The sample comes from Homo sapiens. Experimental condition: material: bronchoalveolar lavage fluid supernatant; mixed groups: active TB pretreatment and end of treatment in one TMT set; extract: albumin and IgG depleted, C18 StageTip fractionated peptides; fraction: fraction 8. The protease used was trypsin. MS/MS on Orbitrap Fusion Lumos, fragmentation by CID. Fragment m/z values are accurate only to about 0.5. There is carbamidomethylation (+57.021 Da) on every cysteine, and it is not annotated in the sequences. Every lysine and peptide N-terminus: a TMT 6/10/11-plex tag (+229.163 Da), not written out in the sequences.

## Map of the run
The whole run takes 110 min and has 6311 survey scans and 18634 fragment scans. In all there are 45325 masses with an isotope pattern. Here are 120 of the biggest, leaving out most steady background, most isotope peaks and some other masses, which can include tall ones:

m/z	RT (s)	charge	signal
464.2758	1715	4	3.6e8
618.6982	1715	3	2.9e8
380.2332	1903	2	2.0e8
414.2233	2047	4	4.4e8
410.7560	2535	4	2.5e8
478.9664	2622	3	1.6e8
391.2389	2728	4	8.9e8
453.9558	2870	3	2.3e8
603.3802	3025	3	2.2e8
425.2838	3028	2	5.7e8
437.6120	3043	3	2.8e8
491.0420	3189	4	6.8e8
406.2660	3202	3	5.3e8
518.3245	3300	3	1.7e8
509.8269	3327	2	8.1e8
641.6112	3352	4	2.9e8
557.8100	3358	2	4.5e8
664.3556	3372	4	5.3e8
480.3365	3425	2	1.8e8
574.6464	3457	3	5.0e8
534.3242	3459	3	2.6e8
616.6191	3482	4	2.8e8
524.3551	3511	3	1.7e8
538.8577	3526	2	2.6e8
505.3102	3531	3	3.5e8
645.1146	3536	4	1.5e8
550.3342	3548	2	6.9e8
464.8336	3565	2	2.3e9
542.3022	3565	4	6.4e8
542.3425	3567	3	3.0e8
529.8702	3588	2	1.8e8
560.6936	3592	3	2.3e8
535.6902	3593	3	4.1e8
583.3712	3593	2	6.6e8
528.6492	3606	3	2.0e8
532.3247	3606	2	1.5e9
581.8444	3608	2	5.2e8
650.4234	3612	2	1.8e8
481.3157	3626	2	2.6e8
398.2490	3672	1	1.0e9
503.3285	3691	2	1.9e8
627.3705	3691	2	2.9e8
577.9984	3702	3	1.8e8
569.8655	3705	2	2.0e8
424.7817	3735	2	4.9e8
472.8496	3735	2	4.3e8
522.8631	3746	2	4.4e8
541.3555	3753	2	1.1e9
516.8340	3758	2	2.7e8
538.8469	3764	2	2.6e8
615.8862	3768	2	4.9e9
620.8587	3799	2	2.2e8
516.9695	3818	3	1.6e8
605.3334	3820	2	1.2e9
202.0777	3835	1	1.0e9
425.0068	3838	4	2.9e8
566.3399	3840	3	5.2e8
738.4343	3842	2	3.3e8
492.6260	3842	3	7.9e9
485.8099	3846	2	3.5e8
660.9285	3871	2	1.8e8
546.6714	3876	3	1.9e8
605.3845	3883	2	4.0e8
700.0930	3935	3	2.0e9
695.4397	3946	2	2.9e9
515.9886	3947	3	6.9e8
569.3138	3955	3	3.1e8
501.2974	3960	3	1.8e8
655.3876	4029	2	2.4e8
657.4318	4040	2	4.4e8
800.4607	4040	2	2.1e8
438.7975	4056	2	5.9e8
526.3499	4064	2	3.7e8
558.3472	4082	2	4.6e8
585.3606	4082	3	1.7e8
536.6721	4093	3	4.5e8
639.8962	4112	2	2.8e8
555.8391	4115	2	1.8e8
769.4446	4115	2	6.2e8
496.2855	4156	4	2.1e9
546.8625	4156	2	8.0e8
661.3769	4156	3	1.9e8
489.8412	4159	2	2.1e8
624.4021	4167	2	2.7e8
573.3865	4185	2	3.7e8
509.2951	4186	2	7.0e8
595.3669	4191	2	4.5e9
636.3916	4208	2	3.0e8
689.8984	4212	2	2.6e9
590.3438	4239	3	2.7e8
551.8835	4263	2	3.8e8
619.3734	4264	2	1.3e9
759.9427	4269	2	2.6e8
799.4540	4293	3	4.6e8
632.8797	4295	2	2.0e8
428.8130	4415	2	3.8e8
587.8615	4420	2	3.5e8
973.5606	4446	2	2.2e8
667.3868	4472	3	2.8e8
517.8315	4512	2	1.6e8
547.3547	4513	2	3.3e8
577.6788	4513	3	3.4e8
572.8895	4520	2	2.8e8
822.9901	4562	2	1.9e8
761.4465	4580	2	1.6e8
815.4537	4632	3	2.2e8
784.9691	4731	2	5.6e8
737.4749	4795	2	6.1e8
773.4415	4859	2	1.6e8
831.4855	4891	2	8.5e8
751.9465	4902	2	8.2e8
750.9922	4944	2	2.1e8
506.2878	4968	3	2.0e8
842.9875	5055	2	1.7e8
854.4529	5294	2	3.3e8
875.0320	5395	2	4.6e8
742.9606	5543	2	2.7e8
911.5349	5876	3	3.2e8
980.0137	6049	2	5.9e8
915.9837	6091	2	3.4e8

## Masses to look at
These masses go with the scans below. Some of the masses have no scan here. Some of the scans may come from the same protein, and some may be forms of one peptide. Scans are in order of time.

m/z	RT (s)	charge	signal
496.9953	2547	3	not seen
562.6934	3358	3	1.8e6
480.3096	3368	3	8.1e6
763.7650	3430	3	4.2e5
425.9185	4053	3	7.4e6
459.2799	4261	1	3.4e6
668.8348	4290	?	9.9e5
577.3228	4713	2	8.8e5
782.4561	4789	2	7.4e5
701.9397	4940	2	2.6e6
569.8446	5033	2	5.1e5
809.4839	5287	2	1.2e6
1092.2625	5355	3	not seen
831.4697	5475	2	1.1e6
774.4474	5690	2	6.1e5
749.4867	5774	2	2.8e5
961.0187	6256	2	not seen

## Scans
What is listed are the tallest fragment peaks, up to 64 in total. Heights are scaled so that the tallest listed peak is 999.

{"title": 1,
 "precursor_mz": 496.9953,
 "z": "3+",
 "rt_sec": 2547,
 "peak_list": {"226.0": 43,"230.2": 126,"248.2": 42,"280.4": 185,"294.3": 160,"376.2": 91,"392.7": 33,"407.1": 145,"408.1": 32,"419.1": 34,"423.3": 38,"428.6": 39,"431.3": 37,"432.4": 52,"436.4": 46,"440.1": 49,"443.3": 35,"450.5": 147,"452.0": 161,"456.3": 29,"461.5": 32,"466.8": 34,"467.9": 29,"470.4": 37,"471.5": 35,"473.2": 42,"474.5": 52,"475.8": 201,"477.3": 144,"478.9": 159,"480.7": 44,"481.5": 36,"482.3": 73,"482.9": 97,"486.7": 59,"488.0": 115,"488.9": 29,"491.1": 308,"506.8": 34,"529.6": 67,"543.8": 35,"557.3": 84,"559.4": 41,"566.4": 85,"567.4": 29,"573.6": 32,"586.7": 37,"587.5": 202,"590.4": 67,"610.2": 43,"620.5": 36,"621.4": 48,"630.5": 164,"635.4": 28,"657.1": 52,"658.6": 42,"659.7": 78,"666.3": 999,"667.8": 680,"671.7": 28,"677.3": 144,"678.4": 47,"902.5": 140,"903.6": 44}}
Explained peaks:
376.2: y1+ +K
477.3: y2+ +T
590.4: y3+ +L
677.3: y4+ +S
902.5: y6+ +PQ
452.0: y6++
587.5: b1+ +K
294.3: b1++
407.1: b3++ +PQ
450.5: b4++ +S
506.8: b5++ +L
557.3: b6++ +T
559.4: a1+
491.1: precursor-H2O+++
678.4: y4+ isotope
903.6: y6+ isotope
Potential peptides:
#1 KPQSLTK (prob. 95%)
Protein: Cholinesterase (BCHE, P06276)

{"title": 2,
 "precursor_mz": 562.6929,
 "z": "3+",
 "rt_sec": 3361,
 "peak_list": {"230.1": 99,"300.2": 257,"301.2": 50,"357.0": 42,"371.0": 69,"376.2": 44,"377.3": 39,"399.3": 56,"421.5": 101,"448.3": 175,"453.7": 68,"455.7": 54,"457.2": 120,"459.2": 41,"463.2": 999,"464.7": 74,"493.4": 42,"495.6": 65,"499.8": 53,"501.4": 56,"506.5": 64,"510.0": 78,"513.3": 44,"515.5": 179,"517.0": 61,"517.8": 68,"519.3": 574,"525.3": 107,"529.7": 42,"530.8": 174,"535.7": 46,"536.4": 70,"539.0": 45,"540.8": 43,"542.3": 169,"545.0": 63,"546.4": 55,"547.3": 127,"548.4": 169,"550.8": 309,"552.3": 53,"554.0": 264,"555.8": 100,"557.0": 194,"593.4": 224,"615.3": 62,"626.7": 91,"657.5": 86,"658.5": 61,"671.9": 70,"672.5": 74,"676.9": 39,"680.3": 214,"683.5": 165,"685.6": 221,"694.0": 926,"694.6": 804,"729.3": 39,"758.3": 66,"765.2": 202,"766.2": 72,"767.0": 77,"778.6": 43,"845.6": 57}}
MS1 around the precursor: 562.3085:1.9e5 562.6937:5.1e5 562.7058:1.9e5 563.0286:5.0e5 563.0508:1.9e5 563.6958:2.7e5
Explained peaks:
300.2: y3+ +PAL
657.5: y4+ +K
845.6: y6+ +ST
530.8: y8++ +LT
457.2: b2+ +RA
421.5: b6++
515.5: b8++ +ST
694.0: b9++ +K
463.2: b9+++
519.3: b11+++ +PA
Potential peptides:
#1 RAVALTSTKPAL (prob. 95%)
Protein: Voltage-gated chloride channel TMC4 (TMC4, Q7Z404)

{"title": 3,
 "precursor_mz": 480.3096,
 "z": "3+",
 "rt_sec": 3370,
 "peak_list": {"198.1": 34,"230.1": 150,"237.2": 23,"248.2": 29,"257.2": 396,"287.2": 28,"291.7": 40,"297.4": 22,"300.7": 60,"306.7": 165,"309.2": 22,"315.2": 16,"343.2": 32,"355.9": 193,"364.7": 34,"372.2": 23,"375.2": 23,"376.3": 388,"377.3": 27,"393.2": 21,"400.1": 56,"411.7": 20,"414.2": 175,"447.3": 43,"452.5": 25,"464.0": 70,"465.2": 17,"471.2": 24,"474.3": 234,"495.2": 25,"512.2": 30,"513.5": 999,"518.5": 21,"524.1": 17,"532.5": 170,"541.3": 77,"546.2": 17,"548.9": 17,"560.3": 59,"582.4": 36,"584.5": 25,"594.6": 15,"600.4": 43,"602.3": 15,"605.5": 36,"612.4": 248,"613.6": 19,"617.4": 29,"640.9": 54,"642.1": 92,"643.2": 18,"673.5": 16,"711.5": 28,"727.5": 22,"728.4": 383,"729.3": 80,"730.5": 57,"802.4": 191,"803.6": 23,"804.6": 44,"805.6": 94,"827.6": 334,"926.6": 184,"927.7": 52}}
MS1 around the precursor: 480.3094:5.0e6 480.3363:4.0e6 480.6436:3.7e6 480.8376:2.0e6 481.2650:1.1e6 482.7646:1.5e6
Explained peaks:
376.3: y1+ +K
612.4: y3+ +VH
306.7: y3++
711.5: y4+ +V
343.2: b1+ +L
600.4: b4+ +AVS
300.7: b4++
728.4: b5+ +Q
827.6: b6+ +V
532.5: b8++ +VH
582.4: b4-H2O+
355.9: b5-H2O++
257.2: y2++ or b3++
414.2: b2+ or b6++
926.6: y6+ or b7+
474.3: precursor-H2O+++
377.3: y1+ isotope
613.6: y3+ isotope
729.3: b5+ isotope
Potential peptides:
#1 LAVSQVVHK (prob. 99%)
Protein: Alpha-1-antichymotrypsin (SERPINA3, P01011)

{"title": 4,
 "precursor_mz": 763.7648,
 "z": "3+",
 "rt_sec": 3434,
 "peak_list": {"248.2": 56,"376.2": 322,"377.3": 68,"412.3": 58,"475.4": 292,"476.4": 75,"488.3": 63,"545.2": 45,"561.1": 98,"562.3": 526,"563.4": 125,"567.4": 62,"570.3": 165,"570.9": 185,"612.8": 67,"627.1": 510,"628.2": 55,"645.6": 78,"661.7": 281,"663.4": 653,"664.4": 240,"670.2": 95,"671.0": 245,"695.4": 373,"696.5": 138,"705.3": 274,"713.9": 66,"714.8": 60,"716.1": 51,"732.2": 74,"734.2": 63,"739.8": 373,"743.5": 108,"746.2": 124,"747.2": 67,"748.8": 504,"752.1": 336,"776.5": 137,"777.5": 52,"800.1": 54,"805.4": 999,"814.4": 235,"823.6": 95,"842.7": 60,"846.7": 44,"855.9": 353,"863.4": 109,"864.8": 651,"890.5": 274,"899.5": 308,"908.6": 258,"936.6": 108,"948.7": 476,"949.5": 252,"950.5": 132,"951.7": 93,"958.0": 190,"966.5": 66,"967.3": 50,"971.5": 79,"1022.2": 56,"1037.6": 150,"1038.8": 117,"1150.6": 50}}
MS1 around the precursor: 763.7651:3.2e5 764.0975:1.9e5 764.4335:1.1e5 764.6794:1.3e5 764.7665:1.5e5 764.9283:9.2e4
Explained peaks:
376.2: y1+ +K
475.4: y2+ +V
562.3: y3+ +S
663.4: y4+ +T
776.5: y5+ +L
863.4: y6+ +S
1037.6: y8+ +SS
1150.6: y9+ +L
567.4: b3+ +SLH
695.4: b4+ +Q
823.6: b5+ +Q
570.3: b8++ +STQ
627.1: b9++ +L
670.2: b10++ +S
713.9: b11++ +S
814.4: b13++ +SL
864.8: b14++ +T
958.0: b16++ +SV
948.7: b16-H2O++
377.3: y1+ isotope
476.4: y2+ isotope
563.4: y3+ isotope
664.4: y4+ isotope
696.5: b4+ isotope
777.5: y5+ isotope
1038.8: y8+ isotope
Potential peptides:
#1 SLHQQSTQLSSSLTSVK (prob. 99%)
Protein: Prominin-1 (PROM1, O43490)

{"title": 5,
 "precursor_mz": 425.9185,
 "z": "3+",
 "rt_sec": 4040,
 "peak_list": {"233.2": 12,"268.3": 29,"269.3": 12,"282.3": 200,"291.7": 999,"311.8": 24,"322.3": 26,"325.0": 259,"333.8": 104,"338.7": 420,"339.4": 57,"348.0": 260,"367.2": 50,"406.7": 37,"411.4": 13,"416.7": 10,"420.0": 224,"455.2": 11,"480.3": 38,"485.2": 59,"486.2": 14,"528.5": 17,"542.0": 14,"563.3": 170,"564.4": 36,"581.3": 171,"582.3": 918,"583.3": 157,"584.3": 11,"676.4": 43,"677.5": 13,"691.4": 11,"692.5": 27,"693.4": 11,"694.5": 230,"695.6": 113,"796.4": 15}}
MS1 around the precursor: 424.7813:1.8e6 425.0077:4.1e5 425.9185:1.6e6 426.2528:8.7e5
Explained peaks:
322.3: y2+ +FR
485.2: y3+ +Y
582.3: y4+ +P
291.7: y4++
796.4: y6+ +TI
367.2: b1+ +H
480.3: b2+ +L
581.3: b3+ +T
694.5: b4+ +I
563.3: b3-H2O+
676.4: b4-H2O+
338.7: b4-H2O++
348.0: b4++ or y5++
420.0: precursor-H2O+++
486.2: y3+ isotope
564.4: b3-H2O+ isotope
583.3: y4+ isotope
677.5: b4-H2O+ isotope
695.6: b4+ isotope
Potential peptides:
#1 HLTIPYFR (prob. 99%)
Protein: Alpha-1-antichymotrypsin (SERPINA3, P01011)

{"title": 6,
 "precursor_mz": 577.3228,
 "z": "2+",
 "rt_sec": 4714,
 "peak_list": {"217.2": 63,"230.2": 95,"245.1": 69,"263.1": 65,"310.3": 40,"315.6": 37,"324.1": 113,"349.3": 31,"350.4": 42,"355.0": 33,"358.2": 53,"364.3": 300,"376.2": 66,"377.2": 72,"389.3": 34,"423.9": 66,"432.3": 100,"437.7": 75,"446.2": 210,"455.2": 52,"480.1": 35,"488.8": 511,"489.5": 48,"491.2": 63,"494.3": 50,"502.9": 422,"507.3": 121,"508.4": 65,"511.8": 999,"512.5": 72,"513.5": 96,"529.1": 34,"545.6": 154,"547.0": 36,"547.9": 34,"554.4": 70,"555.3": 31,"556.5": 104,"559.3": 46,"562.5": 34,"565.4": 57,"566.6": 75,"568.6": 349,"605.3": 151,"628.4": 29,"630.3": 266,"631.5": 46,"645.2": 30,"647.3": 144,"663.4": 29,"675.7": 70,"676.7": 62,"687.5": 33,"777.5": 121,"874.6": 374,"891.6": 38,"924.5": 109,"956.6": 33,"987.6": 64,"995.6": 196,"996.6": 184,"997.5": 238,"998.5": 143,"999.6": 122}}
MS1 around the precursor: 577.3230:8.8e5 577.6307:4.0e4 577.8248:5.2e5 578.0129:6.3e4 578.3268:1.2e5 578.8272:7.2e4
Explained peaks:
263.1: y2+ +LM
507.3: y4+ +PF
663.4: y5+ +R
777.5: y6+ +N
377.2: b1+ +F
491.2: b2+ +N
647.3: b3+ +R
891.6: b5+ +PF
446.2: b5++
502.9: b6++ +L
245.1: y2-H2O+
630.3: b3-NH3+
987.6: b6-NH3+
349.3: a1+
568.6: precursor-H2O++
631.5: b3-NH3+ isotope
Potential peptides:
#1 FNRPFLM (prob. 95%)
Protein: Alpha-1-antichymotrypsin (SERPINA3, P01011) (or a close relative)

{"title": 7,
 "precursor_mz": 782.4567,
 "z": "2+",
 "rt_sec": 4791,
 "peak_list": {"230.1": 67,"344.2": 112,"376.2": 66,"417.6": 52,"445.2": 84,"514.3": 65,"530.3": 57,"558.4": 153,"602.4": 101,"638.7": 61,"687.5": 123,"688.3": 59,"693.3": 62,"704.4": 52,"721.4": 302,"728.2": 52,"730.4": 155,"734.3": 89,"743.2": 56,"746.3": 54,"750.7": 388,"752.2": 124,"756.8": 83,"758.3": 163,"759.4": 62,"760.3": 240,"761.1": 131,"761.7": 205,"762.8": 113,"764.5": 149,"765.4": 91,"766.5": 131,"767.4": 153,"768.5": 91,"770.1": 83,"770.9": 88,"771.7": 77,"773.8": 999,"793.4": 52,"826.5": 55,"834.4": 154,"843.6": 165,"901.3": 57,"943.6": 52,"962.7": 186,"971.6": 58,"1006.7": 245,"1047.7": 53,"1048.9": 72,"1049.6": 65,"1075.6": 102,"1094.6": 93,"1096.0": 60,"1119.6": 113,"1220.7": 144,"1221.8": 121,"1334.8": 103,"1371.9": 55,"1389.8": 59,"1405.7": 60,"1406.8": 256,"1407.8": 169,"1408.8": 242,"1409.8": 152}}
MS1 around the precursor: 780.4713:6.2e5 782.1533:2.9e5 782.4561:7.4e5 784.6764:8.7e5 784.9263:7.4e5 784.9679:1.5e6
Explained peaks: nothing assigned
Potential peptides: not identified

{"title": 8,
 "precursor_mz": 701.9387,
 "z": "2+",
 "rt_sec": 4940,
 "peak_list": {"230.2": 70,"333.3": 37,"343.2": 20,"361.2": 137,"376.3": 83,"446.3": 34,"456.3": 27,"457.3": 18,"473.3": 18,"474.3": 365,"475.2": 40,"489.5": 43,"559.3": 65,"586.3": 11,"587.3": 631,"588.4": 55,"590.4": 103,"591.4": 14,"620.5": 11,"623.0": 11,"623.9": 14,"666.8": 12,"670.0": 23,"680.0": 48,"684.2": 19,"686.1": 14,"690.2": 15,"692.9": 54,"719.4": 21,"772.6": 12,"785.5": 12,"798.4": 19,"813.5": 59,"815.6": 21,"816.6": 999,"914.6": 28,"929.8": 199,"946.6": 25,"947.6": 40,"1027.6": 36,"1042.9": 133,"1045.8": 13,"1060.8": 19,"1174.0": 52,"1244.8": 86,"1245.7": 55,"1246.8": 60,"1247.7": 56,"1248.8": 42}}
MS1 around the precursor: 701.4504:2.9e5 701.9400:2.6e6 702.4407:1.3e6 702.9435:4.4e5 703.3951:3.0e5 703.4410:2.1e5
Explained peaks:
376.3: y1+ +K
489.5: y2+ +L
590.4: y3+ +T
719.4: y4+ +E
816.6: y5+ +P
929.8: y6+ +L
1042.9: y7+ +L
361.2: b1+ +M
474.3: b2+ +L
587.3: b3+ +L
813.5: b5+ +PE
914.6: b6+ +T
1027.6: b7+ +L
456.3: b2-H2O+
333.3: a1+
446.3: a2+
559.3: a3+
692.9: precursor-H2O++
475.2: b2+ isotope
588.4: b3+ isotope
591.4: y3+ isotope
Potential peptides:
#1 MLLPETLK (prob. 99%)
Protein: Alpha-1-antichymotrypsin (SERPINA3, P01011)

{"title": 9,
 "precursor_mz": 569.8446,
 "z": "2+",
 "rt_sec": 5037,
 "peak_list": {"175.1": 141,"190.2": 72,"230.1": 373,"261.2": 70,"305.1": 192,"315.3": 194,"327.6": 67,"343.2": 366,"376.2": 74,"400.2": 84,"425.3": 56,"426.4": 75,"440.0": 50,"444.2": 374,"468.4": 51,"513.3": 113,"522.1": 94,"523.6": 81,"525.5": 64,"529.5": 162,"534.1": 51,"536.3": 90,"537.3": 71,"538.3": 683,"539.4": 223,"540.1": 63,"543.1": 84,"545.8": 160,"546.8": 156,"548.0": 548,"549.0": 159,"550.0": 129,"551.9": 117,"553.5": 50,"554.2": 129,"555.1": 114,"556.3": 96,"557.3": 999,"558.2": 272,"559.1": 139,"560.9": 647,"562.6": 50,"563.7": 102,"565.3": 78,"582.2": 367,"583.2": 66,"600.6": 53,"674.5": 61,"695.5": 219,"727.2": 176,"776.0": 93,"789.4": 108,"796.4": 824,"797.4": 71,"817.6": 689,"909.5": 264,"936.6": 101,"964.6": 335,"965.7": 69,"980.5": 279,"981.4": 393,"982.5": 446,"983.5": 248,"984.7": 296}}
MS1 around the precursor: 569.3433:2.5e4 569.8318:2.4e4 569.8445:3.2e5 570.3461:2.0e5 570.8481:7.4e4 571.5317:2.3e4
Compared with scan 5, the neutral mass is about 137.06 Da lighter. Shared peaks include scan 5's y4+ and y6+. Moved by the same mass: scan 5's b2+ to 343.2 (b1+ here), b3+ to 444.2 (b2+ here), b4+ to 557.3 (b3+ here).
Explained peaks:
175.1: y1+ +R
582.2: y4+ +PYF
695.5: y5+ +I
796.4: y6+ +T
343.2: b1+ +L
444.2: b2+ +T
557.3: b3+ +I
817.6: b5+ +PY
964.6: b6+ +F
305.1: y2-NH3+
565.3: y4-NH3+
426.4: b2-H2O+
315.3: a1+
529.5: a3+
560.9: precursor-H2O++
558.2: b3+ isotope
583.2: y4+ isotope
797.4: y6+ isotope
965.7: b6+ isotope
Potential peptides:
#1 LTIPYFR (prob. 98%)
Protein: Alpha-1-antichymotrypsin (SERPINA3, P01011)

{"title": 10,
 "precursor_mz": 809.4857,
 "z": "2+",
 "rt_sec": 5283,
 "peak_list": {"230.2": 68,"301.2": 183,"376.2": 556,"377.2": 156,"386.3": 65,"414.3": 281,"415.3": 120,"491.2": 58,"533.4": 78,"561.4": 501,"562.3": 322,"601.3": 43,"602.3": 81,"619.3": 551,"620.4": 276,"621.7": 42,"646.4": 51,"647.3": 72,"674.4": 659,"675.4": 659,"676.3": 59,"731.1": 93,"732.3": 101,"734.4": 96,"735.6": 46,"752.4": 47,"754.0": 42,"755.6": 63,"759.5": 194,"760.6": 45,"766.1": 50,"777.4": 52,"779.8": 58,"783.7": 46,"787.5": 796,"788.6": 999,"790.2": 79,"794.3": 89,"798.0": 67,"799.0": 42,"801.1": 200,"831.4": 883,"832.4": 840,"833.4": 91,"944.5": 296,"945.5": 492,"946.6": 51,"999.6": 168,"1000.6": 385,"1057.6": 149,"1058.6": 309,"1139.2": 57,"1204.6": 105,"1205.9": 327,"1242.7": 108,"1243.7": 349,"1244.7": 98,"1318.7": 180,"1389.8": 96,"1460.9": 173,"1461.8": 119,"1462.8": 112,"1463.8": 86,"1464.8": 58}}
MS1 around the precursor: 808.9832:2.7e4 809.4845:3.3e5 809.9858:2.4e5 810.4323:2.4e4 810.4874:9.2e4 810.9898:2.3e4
Explained peaks:
376.2: y1+ +K
491.2: y2+ +D
619.3: y3+ +Q
734.4: y4+ +D
831.4: y5+ +P
944.5: y6+ +L
1057.6: y7+ +I
1204.6: y8+ +F
301.2: b1+ +A
414.3: b2+ +L
561.4: b3+ +F
674.4: b4+ +I
787.5: b5+ +L
999.6: b7+ +PD
1242.7: b9+ +QD
601.3: y3-H2O+
602.3: y3-NH3+
386.3: a2+
533.4: a3+
646.4: a4+
759.5: a5+
377.2: y1+ isotope
620.4: y3+ isotope
Potential peptides:
#1 ALFILPDQDK (prob. 99%)
Protein: Alpha-1-antichymotrypsin (SERPINA3, P01011)

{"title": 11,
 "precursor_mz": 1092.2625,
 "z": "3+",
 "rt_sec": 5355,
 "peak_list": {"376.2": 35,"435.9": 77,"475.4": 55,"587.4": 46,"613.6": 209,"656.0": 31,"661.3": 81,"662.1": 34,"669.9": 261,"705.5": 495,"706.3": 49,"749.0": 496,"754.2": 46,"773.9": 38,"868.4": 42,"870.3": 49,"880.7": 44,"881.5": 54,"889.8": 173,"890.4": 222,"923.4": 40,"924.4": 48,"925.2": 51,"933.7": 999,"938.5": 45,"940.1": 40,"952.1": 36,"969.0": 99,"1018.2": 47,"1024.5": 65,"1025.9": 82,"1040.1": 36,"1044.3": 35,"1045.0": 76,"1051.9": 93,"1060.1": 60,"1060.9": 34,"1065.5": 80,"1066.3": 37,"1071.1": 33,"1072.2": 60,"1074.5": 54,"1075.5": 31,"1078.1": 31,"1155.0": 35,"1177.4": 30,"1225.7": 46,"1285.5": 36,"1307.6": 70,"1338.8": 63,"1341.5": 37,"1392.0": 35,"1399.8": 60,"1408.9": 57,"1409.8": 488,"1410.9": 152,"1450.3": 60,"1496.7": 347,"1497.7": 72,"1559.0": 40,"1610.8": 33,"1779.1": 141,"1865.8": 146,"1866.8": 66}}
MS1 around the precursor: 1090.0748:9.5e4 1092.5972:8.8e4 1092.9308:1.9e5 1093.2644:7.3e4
Explained peaks:
376.2: y1+ +K
475.4: y2+ +V
661.3: y4+ +GE
923.4: y6+ +FD
1024.5: y7+ +T
1399.8: y10+ +PFM
1496.7: y11+ +P
749.0: y11++
1610.8: y12+ +N
1865.8: y15+ +PGT
933.7: y15++
969.0: y16++ +A
1025.9: y17++ +L
587.4: b1+ +K
435.9: b4++ +PAD
1225.7: b7+ +LQN
613.6: b7++
1338.8: b8+ +L
669.9: b8++
1409.8: b9+ +A
705.5: b9++
1779.1: b13+
890.4: b13++
938.5: b14++ +P
1307.6: b20++
1450.3: b23++ +GEV
924.4: y15-H2O++
1051.9: b16-H2O++ or b16-NH3++
1410.9: b9+ isotope
1497.7: y11+ isotope
1866.8: y15+ isotope
Potential peptides:
#1 KPADLQNLAPGTNPPFMTFDGEVK (prob. 99%)
Protein: Chloride intracellular channel protein 6 (CLIC6, Q96NY7)

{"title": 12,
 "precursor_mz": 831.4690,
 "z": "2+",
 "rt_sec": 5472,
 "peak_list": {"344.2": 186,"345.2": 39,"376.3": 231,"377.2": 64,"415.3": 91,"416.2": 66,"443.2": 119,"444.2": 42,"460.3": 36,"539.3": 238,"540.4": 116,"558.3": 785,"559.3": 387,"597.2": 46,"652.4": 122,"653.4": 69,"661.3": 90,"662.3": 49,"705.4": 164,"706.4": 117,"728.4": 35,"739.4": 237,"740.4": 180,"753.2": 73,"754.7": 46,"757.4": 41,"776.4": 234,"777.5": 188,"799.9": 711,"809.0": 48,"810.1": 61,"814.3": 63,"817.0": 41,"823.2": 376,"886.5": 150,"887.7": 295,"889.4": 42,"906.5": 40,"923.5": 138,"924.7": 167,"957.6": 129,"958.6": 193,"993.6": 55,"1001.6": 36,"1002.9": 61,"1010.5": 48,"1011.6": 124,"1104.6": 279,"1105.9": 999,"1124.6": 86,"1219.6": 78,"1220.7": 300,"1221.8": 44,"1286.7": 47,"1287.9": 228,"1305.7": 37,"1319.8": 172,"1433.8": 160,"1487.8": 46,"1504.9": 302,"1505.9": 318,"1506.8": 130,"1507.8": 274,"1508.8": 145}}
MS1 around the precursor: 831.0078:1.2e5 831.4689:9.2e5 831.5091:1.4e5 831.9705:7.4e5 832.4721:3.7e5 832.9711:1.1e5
Explained peaks:
376.3: y1+ +K
539.3: y2+ +Y
652.4: y3+ +L
739.4: y4+ +S
886.5: y5+ +F
957.6: y6+ +A
1104.6: y7+ +F
1219.6: y8+ +D
344.2: b1+ +N
443.2: b2+ +V
558.3: b3+ +D
705.4: b4+ +F
776.4: b5+ +A
923.5: b6+ +F
1010.5: b7+ +S
1286.7: b9+ +LY
906.5: b6-NH3+
993.6: b7-NH3+
415.3: a2+
377.2: y1+ isotope
444.2: b2+ isotope
540.4: y2+ isotope
559.3: b3+ isotope
Potential peptides:
#1 NVDFAFSLYK (prob. 99%)
Protein: Alpha-1-antichymotrypsin (SERPINA3, P01011) (or a close relative)

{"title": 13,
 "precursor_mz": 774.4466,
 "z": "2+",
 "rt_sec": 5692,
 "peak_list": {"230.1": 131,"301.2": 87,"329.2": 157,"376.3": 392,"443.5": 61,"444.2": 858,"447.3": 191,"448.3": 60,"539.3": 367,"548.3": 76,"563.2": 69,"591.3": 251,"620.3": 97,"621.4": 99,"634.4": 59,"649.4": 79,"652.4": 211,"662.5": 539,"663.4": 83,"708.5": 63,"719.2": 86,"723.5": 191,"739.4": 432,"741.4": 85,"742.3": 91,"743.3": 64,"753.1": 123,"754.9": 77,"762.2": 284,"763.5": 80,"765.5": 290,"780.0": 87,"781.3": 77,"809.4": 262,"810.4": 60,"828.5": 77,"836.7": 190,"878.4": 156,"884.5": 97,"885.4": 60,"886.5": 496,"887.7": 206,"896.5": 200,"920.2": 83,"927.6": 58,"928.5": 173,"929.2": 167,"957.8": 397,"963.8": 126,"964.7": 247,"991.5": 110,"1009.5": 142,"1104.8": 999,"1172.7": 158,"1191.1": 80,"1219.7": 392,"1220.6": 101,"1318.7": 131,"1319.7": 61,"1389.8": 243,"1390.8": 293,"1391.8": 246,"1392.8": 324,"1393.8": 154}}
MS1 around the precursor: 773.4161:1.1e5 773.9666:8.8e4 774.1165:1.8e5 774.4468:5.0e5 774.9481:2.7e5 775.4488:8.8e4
Relative to scan 12, this peptide measures about 114.04 Da lighter. Recurring here: scan 12's y1+, y2+, y3+, y4+, y5+, y6+, y7+ and y8+. Shifted by that mass: scan 12's b2+ to 329.2 (b1+ here), b3+ to 444.2 (b2+ here), b4+ to 591.3 (b3+ here), b5+ to 662.5 (b4+ here), b6+ to 809.4 (b5+ here).
Explained peaks:
376.3: y1+ +K
539.3: y2+ +Y
652.4: y3+ +L
739.4: y4+ +S
886.5: y5+ +F
957.8: y6+ +A
1104.8: y7+ +F
1219.7: y8+ +D
329.2: b1+ +V
444.2: b2+ +D
591.3: b3+ +F
662.5: b4+ +A
809.4: b5+ +F
896.5: b6+ +S
1009.5: b7+ +L
1172.7: b8+ +Y
878.4: b6-H2O+
301.2: a1+
563.2: a3+
765.5: precursor-H2O++
663.4: b4+ isotope
810.4: b5+ isotope
887.7: y5+ isotope
1220.6: y8+ isotope
Potential peptides:
#1 VDFAFSLYK (prob. 99%)
Protein: Alpha-1-antichymotrypsin (SERPINA3, P01011) (or a close relative)

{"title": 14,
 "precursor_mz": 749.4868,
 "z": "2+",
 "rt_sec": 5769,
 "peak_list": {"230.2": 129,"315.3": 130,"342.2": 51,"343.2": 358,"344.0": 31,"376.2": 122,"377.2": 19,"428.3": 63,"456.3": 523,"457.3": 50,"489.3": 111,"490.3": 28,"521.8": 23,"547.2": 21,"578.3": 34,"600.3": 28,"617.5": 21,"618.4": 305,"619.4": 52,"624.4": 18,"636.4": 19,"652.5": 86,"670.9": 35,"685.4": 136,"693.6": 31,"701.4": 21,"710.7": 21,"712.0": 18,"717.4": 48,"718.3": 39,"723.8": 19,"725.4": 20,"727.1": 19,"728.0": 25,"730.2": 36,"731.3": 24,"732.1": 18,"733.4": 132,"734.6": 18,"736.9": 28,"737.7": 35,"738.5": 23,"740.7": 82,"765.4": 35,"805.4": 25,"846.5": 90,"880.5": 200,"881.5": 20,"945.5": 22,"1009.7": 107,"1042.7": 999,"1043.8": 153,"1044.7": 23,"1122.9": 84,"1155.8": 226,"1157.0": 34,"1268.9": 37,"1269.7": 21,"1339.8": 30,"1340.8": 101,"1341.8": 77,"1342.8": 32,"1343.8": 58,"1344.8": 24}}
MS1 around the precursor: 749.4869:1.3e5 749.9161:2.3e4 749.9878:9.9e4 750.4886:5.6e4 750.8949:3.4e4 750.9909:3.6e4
Explained peaks:
376.2: y1+ +K
489.3: y2+ +I
618.4: y3+ +E
733.4: y4+ +D
846.5: y5+ +L
945.5: y6+ +V
1042.7: y7+ +P
521.8: y7++
1155.8: y8+ +I
578.3: y8++
343.2: b1+ +I
456.3: b2+ +I
652.5: b4+ +PV
880.5: b6+ +LD
1009.7: b7+ +E
1122.9: b8+ +I
315.3: a1+
428.3: a2+
740.7: precursor-H2O++
377.2: y1+ isotope
457.3: b2+ isotope
490.3: y2+ isotope
619.4: y3+ isotope
734.6: y4+ isotope
881.5: b6+ isotope
1043.8: y7+ isotope
1157.0: y8+ isotope
Potential peptides:
#1 IIPVLDEIK (prob. 99%)
Protein: Prominin-1 (PROM1, O43490)

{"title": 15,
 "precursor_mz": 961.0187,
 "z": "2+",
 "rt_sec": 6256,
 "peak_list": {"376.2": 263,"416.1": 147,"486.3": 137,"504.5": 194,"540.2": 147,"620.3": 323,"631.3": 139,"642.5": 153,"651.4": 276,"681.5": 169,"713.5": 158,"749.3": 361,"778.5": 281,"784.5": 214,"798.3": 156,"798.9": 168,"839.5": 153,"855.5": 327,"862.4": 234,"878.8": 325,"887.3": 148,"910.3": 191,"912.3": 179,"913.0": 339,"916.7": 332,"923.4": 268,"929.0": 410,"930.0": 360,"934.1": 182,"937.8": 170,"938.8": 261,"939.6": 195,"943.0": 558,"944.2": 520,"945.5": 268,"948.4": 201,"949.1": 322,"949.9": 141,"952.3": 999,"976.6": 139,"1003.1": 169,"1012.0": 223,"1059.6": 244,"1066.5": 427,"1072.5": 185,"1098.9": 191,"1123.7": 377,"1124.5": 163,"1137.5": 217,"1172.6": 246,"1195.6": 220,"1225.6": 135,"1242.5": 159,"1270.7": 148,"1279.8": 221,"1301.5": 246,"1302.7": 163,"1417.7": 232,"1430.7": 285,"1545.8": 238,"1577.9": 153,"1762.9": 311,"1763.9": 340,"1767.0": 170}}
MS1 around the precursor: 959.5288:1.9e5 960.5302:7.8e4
Explained peaks:
376.2: y1+ +K
651.4: y3+ +FQ
798.3: y4+ +F
945.5: y5+ +F
1059.6: y6+ +N
1172.6: y7+ +L
1301.5: y8+ +E
1430.7: y9+ +E
1577.9: y10+ +F
620.3: b3+ +NFE
749.3: b4+ +E
862.4: b5+ +L
1270.7: b8+ +NFF
1417.7: b9+ +F
1545.8: b10+ +Q
486.3: y2-H2O+
642.5: y8-H2O++
952.3: precursor-H2O++
Potential peptides:
#1 NFEELNFFFQK (prob. 99%)
Protein: UDP-N-acetylhexosamine pyrophosphorylase (UAP1, Q16222)

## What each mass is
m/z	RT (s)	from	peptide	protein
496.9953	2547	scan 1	KPQSLTK	BCHE
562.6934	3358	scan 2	RAVALTSTKPAL	TMC4
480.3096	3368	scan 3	LAVSQVVHK	SERPINA3
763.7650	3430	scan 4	SLHQQSTQLSSSLTSVK	PROM1
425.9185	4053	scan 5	HLTIPYFR	SERPINA3
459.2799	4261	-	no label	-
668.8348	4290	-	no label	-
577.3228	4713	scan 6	FNRPFLM	SERPINA3 (or a close relative)
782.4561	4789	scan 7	no label	-
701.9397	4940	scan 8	MLLPETLK	SERPINA3
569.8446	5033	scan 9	LTIPYFR	SERPINA3
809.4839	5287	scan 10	ALFILPDQDK	SERPINA3
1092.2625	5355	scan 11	KPADLQNLAPGTNPPFMTFDGEVK	CLIC6
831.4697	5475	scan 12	NVDFAFSLYK	SERPINA3 (or a close relative)
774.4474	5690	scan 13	VDFAFSLYK	SERPINA3 (or a close relative)
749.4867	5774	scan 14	IIPVLDEIK	PROM1
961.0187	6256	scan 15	NFEELNFFFQK	UAP1

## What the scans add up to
- Scans 3, 5, 6, 8, 9, 10, 12 and 13: 8 peptides of Alpha-1-antichymotrypsin (SERPINA3, P01011). These scans cover residues 53-62, 248-255, 274-283, 290-297, 352-360 and 395-401 of its 423 residues. 3 of the peptides could also come from a close relative.
- Scans 4 and 14: 2 peptides of Prominin-1 (PROM1, O43490). These scans cover residues 249-257 and 279-295 of its 865 residues.